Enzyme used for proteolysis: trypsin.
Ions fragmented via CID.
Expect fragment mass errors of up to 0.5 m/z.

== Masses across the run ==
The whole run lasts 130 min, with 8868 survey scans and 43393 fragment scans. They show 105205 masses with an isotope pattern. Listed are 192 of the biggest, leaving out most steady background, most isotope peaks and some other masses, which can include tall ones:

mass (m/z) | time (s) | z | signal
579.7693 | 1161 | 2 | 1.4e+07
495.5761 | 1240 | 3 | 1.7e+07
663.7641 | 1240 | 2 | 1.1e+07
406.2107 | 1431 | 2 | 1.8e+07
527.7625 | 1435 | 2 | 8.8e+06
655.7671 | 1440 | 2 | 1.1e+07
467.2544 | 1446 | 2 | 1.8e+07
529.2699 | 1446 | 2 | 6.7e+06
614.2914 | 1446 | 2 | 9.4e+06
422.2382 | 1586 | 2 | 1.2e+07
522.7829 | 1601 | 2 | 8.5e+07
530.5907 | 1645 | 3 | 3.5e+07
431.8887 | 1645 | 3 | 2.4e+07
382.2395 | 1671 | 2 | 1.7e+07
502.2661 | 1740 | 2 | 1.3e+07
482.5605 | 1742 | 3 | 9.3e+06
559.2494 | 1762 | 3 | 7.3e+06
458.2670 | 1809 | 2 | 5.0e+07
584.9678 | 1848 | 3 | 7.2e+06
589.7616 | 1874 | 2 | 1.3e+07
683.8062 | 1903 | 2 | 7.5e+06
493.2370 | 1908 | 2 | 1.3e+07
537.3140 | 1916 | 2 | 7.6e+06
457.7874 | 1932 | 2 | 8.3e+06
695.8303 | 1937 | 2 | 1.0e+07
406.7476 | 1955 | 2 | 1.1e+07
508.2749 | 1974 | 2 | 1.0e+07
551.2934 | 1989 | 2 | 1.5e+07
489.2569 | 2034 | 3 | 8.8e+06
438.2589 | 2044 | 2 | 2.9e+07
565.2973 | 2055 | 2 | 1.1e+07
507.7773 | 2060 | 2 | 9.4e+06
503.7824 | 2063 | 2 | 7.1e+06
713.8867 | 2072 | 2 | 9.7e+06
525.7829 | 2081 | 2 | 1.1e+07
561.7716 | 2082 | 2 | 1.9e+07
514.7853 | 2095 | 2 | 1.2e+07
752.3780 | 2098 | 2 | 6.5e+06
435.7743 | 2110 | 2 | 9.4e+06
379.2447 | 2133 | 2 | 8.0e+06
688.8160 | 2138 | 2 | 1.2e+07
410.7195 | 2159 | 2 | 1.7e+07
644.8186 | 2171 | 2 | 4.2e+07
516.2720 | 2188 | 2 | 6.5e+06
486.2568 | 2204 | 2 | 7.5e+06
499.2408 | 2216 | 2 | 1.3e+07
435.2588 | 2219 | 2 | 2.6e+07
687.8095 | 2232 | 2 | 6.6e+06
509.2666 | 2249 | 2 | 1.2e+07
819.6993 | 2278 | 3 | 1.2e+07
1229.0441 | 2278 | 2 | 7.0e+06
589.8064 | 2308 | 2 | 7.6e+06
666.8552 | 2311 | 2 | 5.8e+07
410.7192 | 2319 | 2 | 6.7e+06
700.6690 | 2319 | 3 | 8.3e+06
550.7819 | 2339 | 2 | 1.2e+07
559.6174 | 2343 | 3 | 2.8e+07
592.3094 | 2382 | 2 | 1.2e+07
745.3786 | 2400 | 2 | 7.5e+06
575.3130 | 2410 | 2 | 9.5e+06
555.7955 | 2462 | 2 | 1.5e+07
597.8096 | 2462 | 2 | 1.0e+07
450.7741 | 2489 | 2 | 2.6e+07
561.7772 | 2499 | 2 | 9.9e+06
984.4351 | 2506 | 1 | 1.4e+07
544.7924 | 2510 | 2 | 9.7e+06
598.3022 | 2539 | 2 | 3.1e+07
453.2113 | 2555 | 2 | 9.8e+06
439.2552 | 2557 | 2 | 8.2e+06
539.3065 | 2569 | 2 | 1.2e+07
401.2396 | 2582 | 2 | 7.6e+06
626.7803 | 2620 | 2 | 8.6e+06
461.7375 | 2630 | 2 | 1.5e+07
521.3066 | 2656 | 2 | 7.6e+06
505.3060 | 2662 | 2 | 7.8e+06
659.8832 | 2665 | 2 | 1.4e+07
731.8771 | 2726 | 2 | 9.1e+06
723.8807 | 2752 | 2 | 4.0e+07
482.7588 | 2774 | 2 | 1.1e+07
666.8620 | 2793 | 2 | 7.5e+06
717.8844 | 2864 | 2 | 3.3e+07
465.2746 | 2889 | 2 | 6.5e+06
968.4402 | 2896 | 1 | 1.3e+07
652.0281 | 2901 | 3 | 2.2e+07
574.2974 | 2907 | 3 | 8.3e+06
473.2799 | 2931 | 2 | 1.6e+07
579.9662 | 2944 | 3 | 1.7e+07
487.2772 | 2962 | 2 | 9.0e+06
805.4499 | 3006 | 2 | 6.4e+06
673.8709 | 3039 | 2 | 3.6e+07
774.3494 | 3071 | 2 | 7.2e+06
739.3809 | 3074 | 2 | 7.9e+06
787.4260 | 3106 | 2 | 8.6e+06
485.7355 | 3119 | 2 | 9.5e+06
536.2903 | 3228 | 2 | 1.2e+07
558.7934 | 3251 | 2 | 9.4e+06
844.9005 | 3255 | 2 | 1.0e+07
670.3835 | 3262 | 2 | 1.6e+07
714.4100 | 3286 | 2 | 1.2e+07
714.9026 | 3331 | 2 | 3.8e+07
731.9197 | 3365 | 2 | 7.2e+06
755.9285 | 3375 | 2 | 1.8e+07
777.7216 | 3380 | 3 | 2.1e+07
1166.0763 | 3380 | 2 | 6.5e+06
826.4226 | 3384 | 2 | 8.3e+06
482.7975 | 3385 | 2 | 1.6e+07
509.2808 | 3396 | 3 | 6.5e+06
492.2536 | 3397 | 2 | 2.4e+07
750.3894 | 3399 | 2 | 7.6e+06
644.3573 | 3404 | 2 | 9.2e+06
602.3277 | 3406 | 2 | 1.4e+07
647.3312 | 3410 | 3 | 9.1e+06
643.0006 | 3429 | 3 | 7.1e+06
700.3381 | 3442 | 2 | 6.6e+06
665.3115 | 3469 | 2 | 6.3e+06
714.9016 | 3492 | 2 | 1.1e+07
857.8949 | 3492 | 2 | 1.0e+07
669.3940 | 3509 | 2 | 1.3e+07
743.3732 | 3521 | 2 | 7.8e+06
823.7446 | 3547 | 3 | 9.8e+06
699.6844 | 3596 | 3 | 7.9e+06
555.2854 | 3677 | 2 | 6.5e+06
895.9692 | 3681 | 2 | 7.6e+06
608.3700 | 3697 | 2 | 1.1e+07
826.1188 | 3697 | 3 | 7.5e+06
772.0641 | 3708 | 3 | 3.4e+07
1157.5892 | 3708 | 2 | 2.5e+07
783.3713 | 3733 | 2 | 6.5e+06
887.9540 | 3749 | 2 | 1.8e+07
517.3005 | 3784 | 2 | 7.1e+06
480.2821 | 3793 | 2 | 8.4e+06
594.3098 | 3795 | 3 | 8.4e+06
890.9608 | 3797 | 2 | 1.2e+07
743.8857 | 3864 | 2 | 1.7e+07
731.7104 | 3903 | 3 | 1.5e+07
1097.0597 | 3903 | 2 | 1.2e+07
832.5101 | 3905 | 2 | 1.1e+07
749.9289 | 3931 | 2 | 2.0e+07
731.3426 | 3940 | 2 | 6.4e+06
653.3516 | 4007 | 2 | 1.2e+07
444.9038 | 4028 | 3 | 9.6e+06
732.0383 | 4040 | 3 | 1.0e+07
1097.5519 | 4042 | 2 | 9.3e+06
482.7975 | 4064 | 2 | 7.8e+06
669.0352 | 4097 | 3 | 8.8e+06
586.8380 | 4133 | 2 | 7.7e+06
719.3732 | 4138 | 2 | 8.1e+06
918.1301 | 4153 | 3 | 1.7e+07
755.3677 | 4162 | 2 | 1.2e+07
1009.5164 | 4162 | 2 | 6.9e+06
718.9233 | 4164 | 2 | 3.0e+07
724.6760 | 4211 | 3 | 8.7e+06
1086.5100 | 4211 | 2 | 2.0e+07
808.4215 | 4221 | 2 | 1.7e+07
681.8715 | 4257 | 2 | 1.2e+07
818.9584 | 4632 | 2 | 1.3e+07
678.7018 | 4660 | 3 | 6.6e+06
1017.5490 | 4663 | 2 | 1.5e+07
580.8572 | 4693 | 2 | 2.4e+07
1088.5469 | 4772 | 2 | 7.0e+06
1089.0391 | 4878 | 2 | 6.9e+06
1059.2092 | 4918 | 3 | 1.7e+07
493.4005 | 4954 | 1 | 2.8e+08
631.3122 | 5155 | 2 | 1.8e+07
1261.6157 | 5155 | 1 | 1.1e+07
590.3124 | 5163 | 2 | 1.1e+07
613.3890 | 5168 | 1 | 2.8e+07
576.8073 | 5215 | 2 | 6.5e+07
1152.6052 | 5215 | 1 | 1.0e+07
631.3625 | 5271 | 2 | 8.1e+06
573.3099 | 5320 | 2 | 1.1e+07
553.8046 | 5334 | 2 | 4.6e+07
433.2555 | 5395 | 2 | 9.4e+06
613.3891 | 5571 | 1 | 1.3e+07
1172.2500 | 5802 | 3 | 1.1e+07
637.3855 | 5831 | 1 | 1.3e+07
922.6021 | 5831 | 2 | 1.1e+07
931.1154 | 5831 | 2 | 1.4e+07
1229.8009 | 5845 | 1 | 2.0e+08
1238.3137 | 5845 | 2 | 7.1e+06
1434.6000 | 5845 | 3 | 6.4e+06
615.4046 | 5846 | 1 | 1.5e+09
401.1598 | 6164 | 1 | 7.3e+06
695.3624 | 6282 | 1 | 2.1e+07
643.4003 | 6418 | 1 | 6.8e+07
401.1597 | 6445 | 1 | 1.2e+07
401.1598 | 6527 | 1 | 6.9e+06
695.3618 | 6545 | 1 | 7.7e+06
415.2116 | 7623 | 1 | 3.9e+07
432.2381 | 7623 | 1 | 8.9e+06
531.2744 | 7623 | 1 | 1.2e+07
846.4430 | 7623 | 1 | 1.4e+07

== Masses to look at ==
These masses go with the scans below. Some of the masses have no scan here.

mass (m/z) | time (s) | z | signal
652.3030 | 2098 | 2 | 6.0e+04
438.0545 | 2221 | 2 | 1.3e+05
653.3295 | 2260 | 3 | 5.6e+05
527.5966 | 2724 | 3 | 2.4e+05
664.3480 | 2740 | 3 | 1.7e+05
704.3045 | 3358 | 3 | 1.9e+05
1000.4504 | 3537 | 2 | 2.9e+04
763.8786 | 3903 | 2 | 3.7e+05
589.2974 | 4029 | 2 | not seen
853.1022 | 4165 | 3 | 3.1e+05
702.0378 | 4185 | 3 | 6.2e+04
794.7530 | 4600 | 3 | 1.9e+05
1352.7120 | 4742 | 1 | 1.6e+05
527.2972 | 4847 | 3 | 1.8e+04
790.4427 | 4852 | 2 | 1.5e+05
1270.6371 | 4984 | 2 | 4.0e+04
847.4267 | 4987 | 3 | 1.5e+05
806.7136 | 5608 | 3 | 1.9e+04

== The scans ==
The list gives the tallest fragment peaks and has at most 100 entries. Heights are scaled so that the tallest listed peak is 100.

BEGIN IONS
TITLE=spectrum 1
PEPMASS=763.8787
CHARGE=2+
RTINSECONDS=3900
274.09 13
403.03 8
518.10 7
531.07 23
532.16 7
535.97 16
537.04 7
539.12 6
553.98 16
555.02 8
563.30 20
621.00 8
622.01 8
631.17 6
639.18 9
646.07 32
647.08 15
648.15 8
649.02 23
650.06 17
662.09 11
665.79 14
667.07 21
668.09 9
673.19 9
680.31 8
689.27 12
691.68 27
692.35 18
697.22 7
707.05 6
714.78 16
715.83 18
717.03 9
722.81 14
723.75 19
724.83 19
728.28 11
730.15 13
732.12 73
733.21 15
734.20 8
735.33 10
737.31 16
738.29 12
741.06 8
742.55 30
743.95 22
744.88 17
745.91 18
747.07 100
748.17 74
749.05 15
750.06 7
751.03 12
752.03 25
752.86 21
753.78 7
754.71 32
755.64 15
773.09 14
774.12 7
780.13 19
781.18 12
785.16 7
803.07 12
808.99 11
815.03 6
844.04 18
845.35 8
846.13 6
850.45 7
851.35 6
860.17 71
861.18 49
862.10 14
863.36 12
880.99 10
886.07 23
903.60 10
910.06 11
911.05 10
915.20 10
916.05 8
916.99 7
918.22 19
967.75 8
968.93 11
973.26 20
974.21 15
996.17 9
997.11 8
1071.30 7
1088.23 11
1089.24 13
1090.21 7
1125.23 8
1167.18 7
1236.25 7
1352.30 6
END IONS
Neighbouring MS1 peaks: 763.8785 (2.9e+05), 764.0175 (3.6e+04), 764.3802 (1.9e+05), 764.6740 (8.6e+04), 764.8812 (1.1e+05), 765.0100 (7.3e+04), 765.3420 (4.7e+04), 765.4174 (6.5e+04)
Peak labels:
274.09 → y2 +VR
403.03 → y3 +E
531.07 → y4 +Q
646.07 → y5 +D
747.07 → y6 +T
860.17 → y7 +L
973.26 → y8 +I
1088.23 → y9 +D
553.98 → b5
667.07 → b6 +I
780.13 → b7 +L
996.17 → b9 +TD
1352.30 → b12 +QEV
1071.30 → y9-NH3
535.97 → b5-H2O
649.02 → b6-H2O
1236.25 → b11-NH3
754.71 → precursor-H2O(2+)
532.16 → y4 iso1
537.04 → b5-H2O iso1
555.02 → b5 iso1
647.08 → y5 iso1
668.09 → b6 iso1
781.18 → b7 iso1
861.18 → y7 iso1
974.21 → y8 iso1
Best candidate: FGSFDILTDQEVR
Confidence: 99%

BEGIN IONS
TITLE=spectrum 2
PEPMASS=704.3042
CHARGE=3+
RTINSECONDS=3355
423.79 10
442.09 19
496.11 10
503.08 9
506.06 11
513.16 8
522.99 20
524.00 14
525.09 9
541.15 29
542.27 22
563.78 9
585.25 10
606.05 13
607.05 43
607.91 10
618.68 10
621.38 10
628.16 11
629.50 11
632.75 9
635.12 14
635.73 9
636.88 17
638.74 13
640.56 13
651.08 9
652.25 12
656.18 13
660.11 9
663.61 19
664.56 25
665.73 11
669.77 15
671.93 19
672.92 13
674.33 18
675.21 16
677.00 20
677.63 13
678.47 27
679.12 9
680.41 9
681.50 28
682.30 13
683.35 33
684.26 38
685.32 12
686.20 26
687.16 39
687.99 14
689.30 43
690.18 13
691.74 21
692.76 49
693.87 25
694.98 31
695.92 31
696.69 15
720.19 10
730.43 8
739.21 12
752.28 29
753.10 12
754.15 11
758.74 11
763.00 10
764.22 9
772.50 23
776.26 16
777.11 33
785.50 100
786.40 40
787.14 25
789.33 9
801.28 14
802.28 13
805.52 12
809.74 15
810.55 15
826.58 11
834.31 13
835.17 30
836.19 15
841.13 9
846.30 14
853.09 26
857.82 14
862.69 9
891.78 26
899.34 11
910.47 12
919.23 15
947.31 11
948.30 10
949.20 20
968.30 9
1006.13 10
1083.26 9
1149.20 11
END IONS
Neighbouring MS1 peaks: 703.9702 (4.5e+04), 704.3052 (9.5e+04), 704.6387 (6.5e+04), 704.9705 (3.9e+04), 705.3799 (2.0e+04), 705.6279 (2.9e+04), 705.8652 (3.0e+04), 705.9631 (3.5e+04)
Peak labels: -
Best candidate: unknown

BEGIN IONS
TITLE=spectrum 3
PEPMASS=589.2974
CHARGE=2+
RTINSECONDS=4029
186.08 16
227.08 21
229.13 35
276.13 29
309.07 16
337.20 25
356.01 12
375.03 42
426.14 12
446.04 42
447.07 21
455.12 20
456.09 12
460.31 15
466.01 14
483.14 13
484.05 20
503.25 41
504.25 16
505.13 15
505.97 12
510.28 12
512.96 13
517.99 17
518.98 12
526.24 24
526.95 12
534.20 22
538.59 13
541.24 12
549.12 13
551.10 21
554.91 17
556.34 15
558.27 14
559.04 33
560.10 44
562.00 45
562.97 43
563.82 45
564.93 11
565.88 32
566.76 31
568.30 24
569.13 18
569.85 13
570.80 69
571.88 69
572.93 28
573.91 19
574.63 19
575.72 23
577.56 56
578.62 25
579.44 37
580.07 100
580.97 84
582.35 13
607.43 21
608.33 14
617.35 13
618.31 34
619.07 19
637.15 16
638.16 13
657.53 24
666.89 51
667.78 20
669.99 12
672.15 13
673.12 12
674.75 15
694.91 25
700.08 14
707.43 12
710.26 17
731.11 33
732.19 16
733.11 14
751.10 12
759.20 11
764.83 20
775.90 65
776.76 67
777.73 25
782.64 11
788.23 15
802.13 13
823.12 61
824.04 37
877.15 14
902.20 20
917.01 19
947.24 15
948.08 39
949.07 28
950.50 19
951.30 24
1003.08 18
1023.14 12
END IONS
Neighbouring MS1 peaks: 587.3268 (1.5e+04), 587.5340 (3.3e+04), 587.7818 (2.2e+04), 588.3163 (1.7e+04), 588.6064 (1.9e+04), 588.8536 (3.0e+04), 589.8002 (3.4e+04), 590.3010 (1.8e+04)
Peak labels: -
Best candidate: none found

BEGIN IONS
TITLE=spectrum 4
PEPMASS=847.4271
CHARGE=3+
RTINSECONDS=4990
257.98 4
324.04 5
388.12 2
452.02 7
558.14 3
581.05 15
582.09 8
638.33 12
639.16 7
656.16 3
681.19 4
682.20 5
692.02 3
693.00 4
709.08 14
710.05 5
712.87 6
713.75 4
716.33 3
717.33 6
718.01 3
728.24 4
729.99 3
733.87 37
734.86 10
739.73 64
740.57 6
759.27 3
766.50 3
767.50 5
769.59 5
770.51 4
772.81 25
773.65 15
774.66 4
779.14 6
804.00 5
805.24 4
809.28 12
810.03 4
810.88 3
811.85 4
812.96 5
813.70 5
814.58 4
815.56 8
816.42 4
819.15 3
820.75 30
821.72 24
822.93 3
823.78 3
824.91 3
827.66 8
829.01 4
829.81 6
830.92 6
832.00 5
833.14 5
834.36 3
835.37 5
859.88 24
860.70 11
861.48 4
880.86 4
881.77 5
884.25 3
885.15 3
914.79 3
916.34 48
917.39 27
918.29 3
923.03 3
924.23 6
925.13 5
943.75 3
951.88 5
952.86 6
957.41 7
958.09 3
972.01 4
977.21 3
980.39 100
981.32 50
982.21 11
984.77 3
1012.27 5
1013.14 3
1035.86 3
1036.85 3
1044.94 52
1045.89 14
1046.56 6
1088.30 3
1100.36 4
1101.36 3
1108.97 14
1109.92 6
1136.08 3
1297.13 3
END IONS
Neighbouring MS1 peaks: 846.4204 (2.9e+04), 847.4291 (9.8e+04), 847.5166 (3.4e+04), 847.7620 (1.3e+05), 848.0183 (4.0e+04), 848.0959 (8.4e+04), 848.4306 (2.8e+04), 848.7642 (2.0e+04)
Peak labels:
809.28 → y15(2+)
859.88 → y16(2+) +T
916.34 → y17(2+) +L
980.39 → y19(2+) +GA
1044.94 → y20(2+) +E
1108.97 → y21(2+) +Q
739.73 → y21(3+)
772.81 → y22(3+) +V
324.04 → b3 +[-17.0265]-QLV
581.05 → b5 +QE
709.08 → b7 +GA
638.33 → b6 or y11(2+)
710.05 → b7 iso1
Best candidate: [-17.0265]-QLVQEGALTALASVADSSQEHFQK
Confidence: 90%

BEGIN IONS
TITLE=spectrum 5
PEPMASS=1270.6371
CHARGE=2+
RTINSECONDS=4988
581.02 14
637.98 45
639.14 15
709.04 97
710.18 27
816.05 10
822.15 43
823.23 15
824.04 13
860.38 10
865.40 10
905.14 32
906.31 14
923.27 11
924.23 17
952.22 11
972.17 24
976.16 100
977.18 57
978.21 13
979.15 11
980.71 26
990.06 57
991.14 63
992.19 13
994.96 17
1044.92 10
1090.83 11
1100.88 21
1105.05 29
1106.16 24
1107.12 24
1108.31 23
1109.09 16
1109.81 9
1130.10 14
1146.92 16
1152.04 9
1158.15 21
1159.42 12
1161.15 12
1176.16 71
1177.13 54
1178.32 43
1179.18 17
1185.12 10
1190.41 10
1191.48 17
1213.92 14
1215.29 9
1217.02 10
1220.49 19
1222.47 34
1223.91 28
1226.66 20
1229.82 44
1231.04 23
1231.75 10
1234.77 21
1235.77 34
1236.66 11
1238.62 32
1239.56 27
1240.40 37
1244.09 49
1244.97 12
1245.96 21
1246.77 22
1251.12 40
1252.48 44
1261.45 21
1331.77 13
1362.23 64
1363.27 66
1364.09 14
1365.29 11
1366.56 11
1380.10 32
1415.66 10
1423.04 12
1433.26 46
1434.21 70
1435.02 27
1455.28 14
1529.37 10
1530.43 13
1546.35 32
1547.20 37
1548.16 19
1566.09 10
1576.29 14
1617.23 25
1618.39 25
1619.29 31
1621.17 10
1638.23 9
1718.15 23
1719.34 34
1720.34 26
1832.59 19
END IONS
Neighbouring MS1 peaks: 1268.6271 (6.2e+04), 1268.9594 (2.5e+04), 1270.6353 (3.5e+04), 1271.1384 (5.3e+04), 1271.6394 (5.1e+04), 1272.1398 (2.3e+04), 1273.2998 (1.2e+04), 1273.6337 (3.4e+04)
The same neutral mass as scan 4, in a different charge state and at about the same time. The peaks in common include scan 4's b5, b7 and y20(2+).
Peak labels:
816.05 → y6
990.06 → y8 +SS
1105.05 → y9 +D
1176.16 → y10 +A
1362.23 → y12 +SV
1433.26 → y13 +A
1546.35 → y14 +L
1044.92 → y20(2+)
581.02 → b5
637.98 → b6 +G
709.04 → b7 +A
822.15 → b8 +L
923.27 → b9 +T
1107.12 → b11 +AL
972.17 → y8-H2O
905.14 → b9-H2O
976.16 → b10-H2O
1158.15 → y10-H2O or y22(2+)
1261.45 → precursor-H2O(2+)
639.14 → b6 iso1
710.18 → b7 iso1
823.23 → b8 iso1
906.31 → b9-H2O iso1
977.18 → b10-H2O iso1
1106.16 → y9 iso1
1177.13 → y10 iso1
1363.27 → y12 iso1
Best candidate: [-17.0265]-QLVQEGALTALASVADSSQEHFQK
Confidence: 99%

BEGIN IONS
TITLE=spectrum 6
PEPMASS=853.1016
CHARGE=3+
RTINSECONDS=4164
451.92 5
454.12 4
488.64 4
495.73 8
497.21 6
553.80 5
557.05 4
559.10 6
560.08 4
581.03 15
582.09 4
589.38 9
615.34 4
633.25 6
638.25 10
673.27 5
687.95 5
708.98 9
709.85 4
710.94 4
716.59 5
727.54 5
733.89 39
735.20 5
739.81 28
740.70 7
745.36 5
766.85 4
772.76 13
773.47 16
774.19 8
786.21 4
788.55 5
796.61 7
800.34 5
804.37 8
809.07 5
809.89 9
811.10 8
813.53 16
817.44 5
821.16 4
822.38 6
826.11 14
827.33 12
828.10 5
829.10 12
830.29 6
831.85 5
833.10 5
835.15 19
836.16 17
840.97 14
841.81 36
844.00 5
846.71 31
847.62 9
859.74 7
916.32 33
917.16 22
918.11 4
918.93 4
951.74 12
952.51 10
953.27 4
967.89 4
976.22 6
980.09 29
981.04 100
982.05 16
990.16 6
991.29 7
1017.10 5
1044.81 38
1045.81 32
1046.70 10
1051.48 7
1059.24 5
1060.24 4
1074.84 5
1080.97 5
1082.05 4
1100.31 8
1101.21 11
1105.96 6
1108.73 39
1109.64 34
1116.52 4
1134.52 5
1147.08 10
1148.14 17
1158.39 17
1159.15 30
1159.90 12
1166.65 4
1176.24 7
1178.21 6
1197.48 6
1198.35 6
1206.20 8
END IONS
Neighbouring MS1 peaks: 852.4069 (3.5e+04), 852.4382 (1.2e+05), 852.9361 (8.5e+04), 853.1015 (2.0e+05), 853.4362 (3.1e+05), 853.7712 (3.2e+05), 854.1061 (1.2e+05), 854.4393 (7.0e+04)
Relative to scan 4, this peptide measures about 17.02 Da heavier. The peaks in common include scan 4's y17(2+), y20(2+), y21(2+) and y21(3+).
Peak labels:
495.73 → y8(2+)
809.89 → y15(2+)
916.32 → y17(2+) +LT
1044.81 → y20(2+) +EGA
1108.73 → y21(2+) +Q
739.81 → y21(3+)
638.25 → b6-NH3 or y11(2+)
1158.39 → y22(2+) or y10-H2O
Best candidate: QLVQEGALTALASVADSSQEHFQK
Confidence: 99%

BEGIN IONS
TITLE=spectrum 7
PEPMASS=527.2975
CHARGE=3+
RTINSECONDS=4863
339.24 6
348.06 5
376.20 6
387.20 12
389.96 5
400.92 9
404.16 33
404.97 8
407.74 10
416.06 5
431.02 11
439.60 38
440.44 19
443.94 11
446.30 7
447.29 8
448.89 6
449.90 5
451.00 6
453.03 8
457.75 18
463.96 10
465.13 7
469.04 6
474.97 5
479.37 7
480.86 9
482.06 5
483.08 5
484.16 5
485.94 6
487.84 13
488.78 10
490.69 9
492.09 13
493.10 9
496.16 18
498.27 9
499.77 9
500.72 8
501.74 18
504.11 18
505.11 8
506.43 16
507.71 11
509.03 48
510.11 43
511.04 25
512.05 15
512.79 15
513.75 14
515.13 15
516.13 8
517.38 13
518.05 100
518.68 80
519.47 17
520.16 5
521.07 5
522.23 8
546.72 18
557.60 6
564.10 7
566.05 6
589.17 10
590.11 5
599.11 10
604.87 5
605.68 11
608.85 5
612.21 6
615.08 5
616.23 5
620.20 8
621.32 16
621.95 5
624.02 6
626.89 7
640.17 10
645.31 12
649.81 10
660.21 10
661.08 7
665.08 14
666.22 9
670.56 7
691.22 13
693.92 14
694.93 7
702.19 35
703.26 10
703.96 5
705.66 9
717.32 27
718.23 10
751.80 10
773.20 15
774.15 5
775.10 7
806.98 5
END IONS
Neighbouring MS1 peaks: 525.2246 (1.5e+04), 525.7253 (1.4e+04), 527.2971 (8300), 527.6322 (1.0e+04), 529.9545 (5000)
Peak labels:
589.17 → y5
702.19 → y6 +I
773.20 → y7 +A
387.20 → y7(2+)
507.71 → y10(2+) +GAI
566.05 → b5
404.16 → b8(2+) +GAI
439.60 → b9(2+) +A
496.16 → b10(2+) +I
546.72 → b11(2+) +T
717.32 → b14(2+) or y14(2+)
703.26 → y6 iso1
774.15 → y7 iso1
Best candidate: M[+15.9949]ATFVGAIAITDLIK
Confidence: 60%
Other candidates: another sequence or form, probability 40%

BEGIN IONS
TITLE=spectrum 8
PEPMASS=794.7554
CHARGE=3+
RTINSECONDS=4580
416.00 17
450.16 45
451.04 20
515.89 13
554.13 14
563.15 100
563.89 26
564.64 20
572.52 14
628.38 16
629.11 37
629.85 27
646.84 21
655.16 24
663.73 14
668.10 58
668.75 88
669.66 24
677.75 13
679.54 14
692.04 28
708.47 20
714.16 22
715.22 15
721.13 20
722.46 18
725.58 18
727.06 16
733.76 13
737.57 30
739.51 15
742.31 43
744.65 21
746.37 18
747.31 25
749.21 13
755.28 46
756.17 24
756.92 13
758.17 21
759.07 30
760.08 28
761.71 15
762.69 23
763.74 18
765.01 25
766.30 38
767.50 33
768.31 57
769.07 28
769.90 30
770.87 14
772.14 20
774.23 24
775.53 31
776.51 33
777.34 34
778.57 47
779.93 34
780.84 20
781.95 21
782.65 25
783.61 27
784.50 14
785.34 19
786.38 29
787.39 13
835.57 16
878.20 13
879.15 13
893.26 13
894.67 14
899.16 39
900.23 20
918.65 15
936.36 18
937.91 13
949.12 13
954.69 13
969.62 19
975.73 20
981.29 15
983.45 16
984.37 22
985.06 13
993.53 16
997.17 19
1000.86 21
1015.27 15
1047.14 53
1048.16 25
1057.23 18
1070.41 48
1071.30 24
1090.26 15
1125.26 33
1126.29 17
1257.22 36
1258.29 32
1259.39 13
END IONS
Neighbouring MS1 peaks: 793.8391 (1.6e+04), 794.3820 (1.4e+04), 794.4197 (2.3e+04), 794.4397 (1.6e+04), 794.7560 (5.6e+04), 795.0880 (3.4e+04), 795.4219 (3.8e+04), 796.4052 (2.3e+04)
Peak labels:
416.00 → y4
899.16 → y8
450.16 → y8(2+)
1125.26 → y10 +PE
563.15 → y10(2+)
668.10 → y12(2+) +PL
1070.41 → y19(2+)
1047.14 → b9
572.52 → b10(2+) +P
1257.22 → b11 +L
629.11 → b11(2+)
677.75 → b12(2+) +P
742.31 → b13(2+) +E
1048.16 → b9 iso1
1126.29 → y10 iso1
1258.29 → b11 iso1
Best candidate: DQPELHTLLPLPEPC[+57.0215]IIPGSR
Confidence: 90%

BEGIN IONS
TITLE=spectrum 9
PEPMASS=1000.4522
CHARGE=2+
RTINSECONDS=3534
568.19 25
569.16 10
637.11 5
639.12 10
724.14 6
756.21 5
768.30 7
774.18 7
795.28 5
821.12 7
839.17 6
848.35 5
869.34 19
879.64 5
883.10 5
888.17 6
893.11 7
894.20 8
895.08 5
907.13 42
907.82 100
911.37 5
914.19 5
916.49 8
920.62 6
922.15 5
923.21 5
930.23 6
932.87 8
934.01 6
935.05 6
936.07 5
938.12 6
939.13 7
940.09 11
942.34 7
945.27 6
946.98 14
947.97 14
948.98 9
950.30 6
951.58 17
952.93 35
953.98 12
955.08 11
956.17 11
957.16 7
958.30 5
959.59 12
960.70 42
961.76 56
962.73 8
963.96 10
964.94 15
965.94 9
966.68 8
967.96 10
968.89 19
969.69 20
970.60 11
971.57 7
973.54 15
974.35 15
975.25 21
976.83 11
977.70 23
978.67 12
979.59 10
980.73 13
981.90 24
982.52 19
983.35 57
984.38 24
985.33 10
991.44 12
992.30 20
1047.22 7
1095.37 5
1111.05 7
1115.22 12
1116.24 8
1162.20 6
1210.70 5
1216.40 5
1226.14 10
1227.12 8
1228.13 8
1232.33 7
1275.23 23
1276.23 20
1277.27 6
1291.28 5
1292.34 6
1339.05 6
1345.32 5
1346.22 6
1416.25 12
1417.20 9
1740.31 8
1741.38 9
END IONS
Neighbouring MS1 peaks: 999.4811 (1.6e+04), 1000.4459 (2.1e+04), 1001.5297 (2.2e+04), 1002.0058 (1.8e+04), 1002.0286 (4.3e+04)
Peak labels:
637.11 → y4
724.14 → y5 +S
916.49 → b8-H2O
991.44 → precursor-H2O(2+)
Best candidate: VLEATM[+15.9949]IC[+57.0215]IDNSEWM[+15.9949]R
Confidence: 90%

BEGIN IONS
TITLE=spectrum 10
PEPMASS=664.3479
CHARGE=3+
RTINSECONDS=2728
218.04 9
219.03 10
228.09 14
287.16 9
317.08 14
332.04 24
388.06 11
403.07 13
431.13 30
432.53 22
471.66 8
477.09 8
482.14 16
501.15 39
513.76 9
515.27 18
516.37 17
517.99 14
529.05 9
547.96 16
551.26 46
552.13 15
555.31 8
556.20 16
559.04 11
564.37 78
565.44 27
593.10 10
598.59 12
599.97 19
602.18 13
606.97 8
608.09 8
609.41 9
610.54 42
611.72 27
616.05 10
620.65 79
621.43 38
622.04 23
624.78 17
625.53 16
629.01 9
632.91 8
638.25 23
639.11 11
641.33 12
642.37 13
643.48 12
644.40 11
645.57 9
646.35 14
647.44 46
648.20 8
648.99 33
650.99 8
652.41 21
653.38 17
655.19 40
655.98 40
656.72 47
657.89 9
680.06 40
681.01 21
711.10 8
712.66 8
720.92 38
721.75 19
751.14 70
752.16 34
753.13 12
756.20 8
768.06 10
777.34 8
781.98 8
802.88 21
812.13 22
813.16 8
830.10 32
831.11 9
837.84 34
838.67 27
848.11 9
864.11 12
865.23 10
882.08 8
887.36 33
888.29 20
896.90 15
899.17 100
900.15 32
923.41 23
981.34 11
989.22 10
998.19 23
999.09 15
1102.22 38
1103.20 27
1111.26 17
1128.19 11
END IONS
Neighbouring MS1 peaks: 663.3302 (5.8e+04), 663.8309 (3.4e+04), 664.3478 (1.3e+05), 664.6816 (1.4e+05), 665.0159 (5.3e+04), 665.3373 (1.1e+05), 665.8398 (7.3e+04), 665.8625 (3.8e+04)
Peak labels:
218.04 → y2 +AK
317.08 → y3 +V
388.06 → y4 +A
551.26 → y5 +Y
751.14 → y7 +AE
864.11 → y8 +L
896.90 → y18(2+)
471.66 → b9(2+)
564.37 → b12(2+) +GGA
620.65 → b13(2+) +L
656.72 → b14(2+) +A
720.92 → b15(2+) +E
837.84 → b17(2+) +YA
887.36 → b18(2+) +V
680.06 → y6 or y14(2+)
552.13 → y5 iso1
752.16 → y7 iso1
Best candidate: VVSM[+15.9949]LSHATGGALAEYAVAK
Confidence: 99%

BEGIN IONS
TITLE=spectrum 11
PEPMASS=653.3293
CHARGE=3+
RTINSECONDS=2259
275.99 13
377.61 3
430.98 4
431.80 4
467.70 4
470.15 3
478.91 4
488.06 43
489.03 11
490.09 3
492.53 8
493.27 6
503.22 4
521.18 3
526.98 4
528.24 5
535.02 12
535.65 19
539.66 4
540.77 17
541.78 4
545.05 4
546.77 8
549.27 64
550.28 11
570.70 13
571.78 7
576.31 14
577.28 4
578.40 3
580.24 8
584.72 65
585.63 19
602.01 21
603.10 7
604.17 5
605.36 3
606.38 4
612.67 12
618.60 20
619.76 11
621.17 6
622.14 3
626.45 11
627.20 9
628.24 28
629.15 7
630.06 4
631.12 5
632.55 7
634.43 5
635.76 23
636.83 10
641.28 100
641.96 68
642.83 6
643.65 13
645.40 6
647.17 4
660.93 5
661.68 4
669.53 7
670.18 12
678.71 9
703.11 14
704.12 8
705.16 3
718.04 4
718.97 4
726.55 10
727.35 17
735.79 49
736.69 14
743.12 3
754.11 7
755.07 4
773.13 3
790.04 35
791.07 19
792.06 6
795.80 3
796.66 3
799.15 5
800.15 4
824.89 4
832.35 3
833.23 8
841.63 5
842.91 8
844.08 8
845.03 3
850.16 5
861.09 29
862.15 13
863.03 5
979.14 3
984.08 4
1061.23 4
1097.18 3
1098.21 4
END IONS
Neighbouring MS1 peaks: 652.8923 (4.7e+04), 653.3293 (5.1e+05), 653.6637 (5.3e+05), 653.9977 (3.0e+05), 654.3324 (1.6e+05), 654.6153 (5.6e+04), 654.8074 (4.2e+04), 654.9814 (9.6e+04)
Peak labels:
275.99 → y2 +TR
488.06 → y4 +PD
602.01 → y5 +N
703.11 → y6 +T
790.04 → y7 +S
861.09 → y8 +A
580.24 → y11(2+) +ANI
799.15 → b7
549.27 → b10(2+) +ANI
584.72 → b11(2+) +A
628.24 → b12(2+) +S
678.71 → b13(2+) +T
735.79 → b14(2+) +N
535.65 → y10-H2O(2+)
489.03 → y4 iso1
603.10 → y5 iso1
704.12 → y6 iso1
791.07 → y7 iso1
Best candidate: YASQHLVANIASTNPDTR
Confidence: 99%

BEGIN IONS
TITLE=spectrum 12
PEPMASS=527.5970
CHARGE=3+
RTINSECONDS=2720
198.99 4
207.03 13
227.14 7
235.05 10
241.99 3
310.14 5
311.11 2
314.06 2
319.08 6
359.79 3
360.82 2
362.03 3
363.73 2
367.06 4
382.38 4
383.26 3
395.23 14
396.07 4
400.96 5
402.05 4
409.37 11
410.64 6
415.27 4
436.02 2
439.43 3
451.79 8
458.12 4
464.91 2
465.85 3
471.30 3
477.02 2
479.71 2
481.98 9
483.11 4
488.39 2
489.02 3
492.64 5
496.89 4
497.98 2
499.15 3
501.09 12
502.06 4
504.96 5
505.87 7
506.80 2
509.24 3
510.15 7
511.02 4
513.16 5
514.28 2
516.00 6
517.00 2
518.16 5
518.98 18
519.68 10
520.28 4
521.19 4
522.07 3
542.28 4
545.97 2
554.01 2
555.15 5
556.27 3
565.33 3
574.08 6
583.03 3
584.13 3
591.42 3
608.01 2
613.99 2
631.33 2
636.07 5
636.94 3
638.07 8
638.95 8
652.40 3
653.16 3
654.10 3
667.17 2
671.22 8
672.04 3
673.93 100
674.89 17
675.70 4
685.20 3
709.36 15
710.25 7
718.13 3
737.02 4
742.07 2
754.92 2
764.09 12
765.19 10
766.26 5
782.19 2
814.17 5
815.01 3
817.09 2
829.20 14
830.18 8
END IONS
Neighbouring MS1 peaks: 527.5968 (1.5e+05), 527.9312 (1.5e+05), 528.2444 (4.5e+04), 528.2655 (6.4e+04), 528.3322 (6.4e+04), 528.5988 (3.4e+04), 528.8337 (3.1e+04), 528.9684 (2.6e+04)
Peak labels:
310.14 → y2 +YK
501.09 → y8(2+)
673.93 → y11(2+) +AFQ
235.05 → b2 +YA
409.37 → b7(2+)
207.03 → a2
Best candidate: YAAFQHVPLDEYK
Confidence: 99%

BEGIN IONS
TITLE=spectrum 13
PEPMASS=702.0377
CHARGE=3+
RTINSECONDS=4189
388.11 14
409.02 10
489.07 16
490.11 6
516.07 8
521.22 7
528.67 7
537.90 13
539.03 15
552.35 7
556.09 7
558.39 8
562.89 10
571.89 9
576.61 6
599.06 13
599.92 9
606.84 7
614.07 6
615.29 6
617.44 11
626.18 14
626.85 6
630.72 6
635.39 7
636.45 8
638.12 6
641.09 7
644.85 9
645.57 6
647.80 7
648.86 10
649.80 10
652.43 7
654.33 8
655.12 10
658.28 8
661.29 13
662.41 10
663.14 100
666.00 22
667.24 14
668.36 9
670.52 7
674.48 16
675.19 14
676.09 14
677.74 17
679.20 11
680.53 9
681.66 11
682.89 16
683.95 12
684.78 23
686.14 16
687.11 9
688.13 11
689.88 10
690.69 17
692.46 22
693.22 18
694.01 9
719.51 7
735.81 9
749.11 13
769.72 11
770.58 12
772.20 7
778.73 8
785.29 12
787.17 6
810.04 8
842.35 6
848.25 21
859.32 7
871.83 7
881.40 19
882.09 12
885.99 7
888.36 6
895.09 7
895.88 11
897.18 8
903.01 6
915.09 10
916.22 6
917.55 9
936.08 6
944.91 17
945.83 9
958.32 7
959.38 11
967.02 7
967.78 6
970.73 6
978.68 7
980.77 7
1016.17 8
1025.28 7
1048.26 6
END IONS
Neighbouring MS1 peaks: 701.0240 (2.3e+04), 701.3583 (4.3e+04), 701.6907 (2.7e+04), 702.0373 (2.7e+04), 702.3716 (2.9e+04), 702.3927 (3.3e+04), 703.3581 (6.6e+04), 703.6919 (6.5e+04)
Peak labels:
409.02 → y3 +DM[+15.9949]K
944.91 → y18(2+)
558.39 → b6
663.14 → b14(2+)
Best candidate: SQVTAATGAIALIQLQEDM[+15.9949]K
Confidence: 90%

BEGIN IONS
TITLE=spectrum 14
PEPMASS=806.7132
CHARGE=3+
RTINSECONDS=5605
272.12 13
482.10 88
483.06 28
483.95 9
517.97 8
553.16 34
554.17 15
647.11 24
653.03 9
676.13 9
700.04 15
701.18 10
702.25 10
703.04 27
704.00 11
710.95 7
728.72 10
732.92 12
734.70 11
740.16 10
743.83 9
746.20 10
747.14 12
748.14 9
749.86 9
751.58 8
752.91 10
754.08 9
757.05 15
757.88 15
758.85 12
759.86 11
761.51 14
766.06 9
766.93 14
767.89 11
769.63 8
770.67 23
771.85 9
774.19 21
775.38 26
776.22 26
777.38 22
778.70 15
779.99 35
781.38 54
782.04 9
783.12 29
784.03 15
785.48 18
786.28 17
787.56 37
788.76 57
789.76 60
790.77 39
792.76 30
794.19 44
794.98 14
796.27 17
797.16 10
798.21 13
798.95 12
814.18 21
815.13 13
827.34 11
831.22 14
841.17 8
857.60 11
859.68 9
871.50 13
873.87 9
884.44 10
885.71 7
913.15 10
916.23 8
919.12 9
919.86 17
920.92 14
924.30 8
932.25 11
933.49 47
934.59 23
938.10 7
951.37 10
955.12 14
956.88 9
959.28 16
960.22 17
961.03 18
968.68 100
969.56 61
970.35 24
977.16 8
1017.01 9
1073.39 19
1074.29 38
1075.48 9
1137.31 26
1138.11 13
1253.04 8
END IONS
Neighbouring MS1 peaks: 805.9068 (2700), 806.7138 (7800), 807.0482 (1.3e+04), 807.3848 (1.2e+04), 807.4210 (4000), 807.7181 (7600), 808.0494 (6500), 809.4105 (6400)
Peak labels:
272.12 → y2 +PR
482.10 → y4 +PL
553.16 → y5 +A
676.13 → y12(2+)
749.86 → y13(2+) +F
517.97 → b5
647.11 → b6 +E
831.22 → b15(2+)
859.68 → b16(2+) +G
933.49 → b17(2+) +F
968.68 → b18(2+) +A
1074.29 → b20(2+) +PL
796.27 → y8-H2O
924.30 → b17-H2O(2+)
814.18 → y8 or y14(2+)
483.06 → y4 iso1
554.17 → y5 iso1
797.16 → y8-H2O iso1
Best candidate: LM[+15.9949]ADAESGEFWGFFGGFAPLPR
Confidence: 90%

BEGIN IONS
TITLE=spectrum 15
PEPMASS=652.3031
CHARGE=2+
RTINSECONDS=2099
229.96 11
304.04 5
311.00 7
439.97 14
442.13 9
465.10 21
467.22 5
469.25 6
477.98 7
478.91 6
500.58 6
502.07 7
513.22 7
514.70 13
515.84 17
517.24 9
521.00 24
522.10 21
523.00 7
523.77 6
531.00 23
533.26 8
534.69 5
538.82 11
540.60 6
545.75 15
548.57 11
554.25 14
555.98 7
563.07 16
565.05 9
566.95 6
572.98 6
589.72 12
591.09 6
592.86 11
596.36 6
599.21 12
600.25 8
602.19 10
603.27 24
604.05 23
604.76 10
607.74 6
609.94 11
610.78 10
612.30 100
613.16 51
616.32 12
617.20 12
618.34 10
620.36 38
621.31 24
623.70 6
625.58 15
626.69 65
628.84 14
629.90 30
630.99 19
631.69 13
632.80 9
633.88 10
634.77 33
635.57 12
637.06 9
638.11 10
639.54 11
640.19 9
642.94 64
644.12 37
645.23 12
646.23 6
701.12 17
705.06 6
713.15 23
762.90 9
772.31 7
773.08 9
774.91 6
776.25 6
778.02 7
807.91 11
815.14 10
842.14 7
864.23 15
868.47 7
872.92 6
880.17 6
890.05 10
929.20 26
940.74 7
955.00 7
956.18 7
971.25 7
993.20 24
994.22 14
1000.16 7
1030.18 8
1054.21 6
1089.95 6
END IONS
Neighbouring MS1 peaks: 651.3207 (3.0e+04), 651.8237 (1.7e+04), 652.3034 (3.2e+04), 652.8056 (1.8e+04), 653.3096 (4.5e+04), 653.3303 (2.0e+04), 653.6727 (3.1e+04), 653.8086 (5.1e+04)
Peak labels:
304.04 → y2 +ER
531.00 → y4 +QV
701.12 → y6 +AV
864.23 → y7 +Y
993.20 → y8 +E
311.00 → b2 +YM[+15.9949]
439.97 → b3 +E
773.08 → b6 +YAV
1000.16 → b8 +QV
642.94 → precursor-H2O(2+)
994.22 → y8 iso1
Best candidate: YM[+15.9949]EYAVQVER
Confidence: 99%

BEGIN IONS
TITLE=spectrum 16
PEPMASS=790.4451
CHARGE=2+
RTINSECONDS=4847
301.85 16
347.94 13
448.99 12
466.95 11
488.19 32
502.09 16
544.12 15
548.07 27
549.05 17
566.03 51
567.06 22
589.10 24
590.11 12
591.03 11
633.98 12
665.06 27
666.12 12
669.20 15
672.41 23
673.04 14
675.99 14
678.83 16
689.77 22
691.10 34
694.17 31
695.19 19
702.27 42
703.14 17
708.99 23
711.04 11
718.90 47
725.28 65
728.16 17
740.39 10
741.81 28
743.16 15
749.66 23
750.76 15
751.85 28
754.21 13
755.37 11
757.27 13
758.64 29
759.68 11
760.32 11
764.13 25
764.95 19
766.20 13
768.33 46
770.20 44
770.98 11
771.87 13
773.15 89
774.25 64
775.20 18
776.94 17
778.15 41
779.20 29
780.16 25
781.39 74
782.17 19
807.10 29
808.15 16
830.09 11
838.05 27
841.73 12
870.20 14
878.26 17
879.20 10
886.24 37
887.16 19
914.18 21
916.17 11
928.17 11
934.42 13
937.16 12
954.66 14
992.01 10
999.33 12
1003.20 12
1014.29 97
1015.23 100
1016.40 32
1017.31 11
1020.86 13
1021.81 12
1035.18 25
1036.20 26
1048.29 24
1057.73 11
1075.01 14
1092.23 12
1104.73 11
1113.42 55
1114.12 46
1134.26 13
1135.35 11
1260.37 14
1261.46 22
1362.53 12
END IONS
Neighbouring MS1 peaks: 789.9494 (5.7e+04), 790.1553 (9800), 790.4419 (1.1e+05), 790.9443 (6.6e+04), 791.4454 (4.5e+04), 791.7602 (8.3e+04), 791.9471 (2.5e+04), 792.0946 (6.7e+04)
Peak labels:
488.19 → y4
589.10 → y5 +T
702.27 → y6 +I
773.15 → y7 +A
886.24 → y8 +I
1014.29 → y10 +GA
1113.42 → y11 +V
1260.37 → y12 +F
466.95 → b4
566.03 → b5 +V
694.17 → b7 +GA
807.10 → b8 +I
878.26 → b9 +A
1092.23 → b11 +IT
301.85 → b3-H2O
448.99 → b4-H2O
548.07 → b5-H2O
675.99 → b7-H2O
781.39 → precursor-H2O(2+)
567.06 → b5 iso1
590.11 → y5 iso1
703.14 → y6 iso1
808.15 → b8 iso1
879.20 → b9 iso1
887.16 → y8 iso1
Best candidate: M[+15.9949]ATFVGAIAITDLIK
Confidence: 99%

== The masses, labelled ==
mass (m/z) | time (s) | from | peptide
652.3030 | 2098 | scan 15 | YM[+15.9949]EYAVQVER
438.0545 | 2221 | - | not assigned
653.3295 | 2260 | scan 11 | YASQHLVANIASTNPDTR
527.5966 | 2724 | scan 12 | YAAFQHVPLDEYK
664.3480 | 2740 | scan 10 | VVSM[+15.9949]LSHATGGALAEYAVAK
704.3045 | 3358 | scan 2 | not assigned
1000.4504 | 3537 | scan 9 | VLEATM[+15.9949]IC[+57.0215]IDNSEWM[+15.9949]R
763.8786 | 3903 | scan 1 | FGSFDILTDQEVR
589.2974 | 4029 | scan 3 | not assigned
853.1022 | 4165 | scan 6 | QLVQEGALTALASVADSSQEHFQK
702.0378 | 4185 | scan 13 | SQVTAATGAIALIQLQEDM[+15.9949]K
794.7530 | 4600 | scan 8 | DQPELHTLLPLPEPC[+57.0215]IIPGSR
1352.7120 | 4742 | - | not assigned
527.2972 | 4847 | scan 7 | M[+15.9949]ATFVGAIAITDLIK (uncertain)
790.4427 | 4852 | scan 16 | M[+15.9949]ATFVGAIAITDLIK
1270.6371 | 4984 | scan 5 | [-17.0265]-QLVQEGALTALASVADSSQEHFQK
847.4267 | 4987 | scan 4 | [-17.0265]-QLVQEGALTALASVADSSQEHFQK
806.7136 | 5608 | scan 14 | LM[+15.9949]ADAESGEFWGFFGGFAPLPR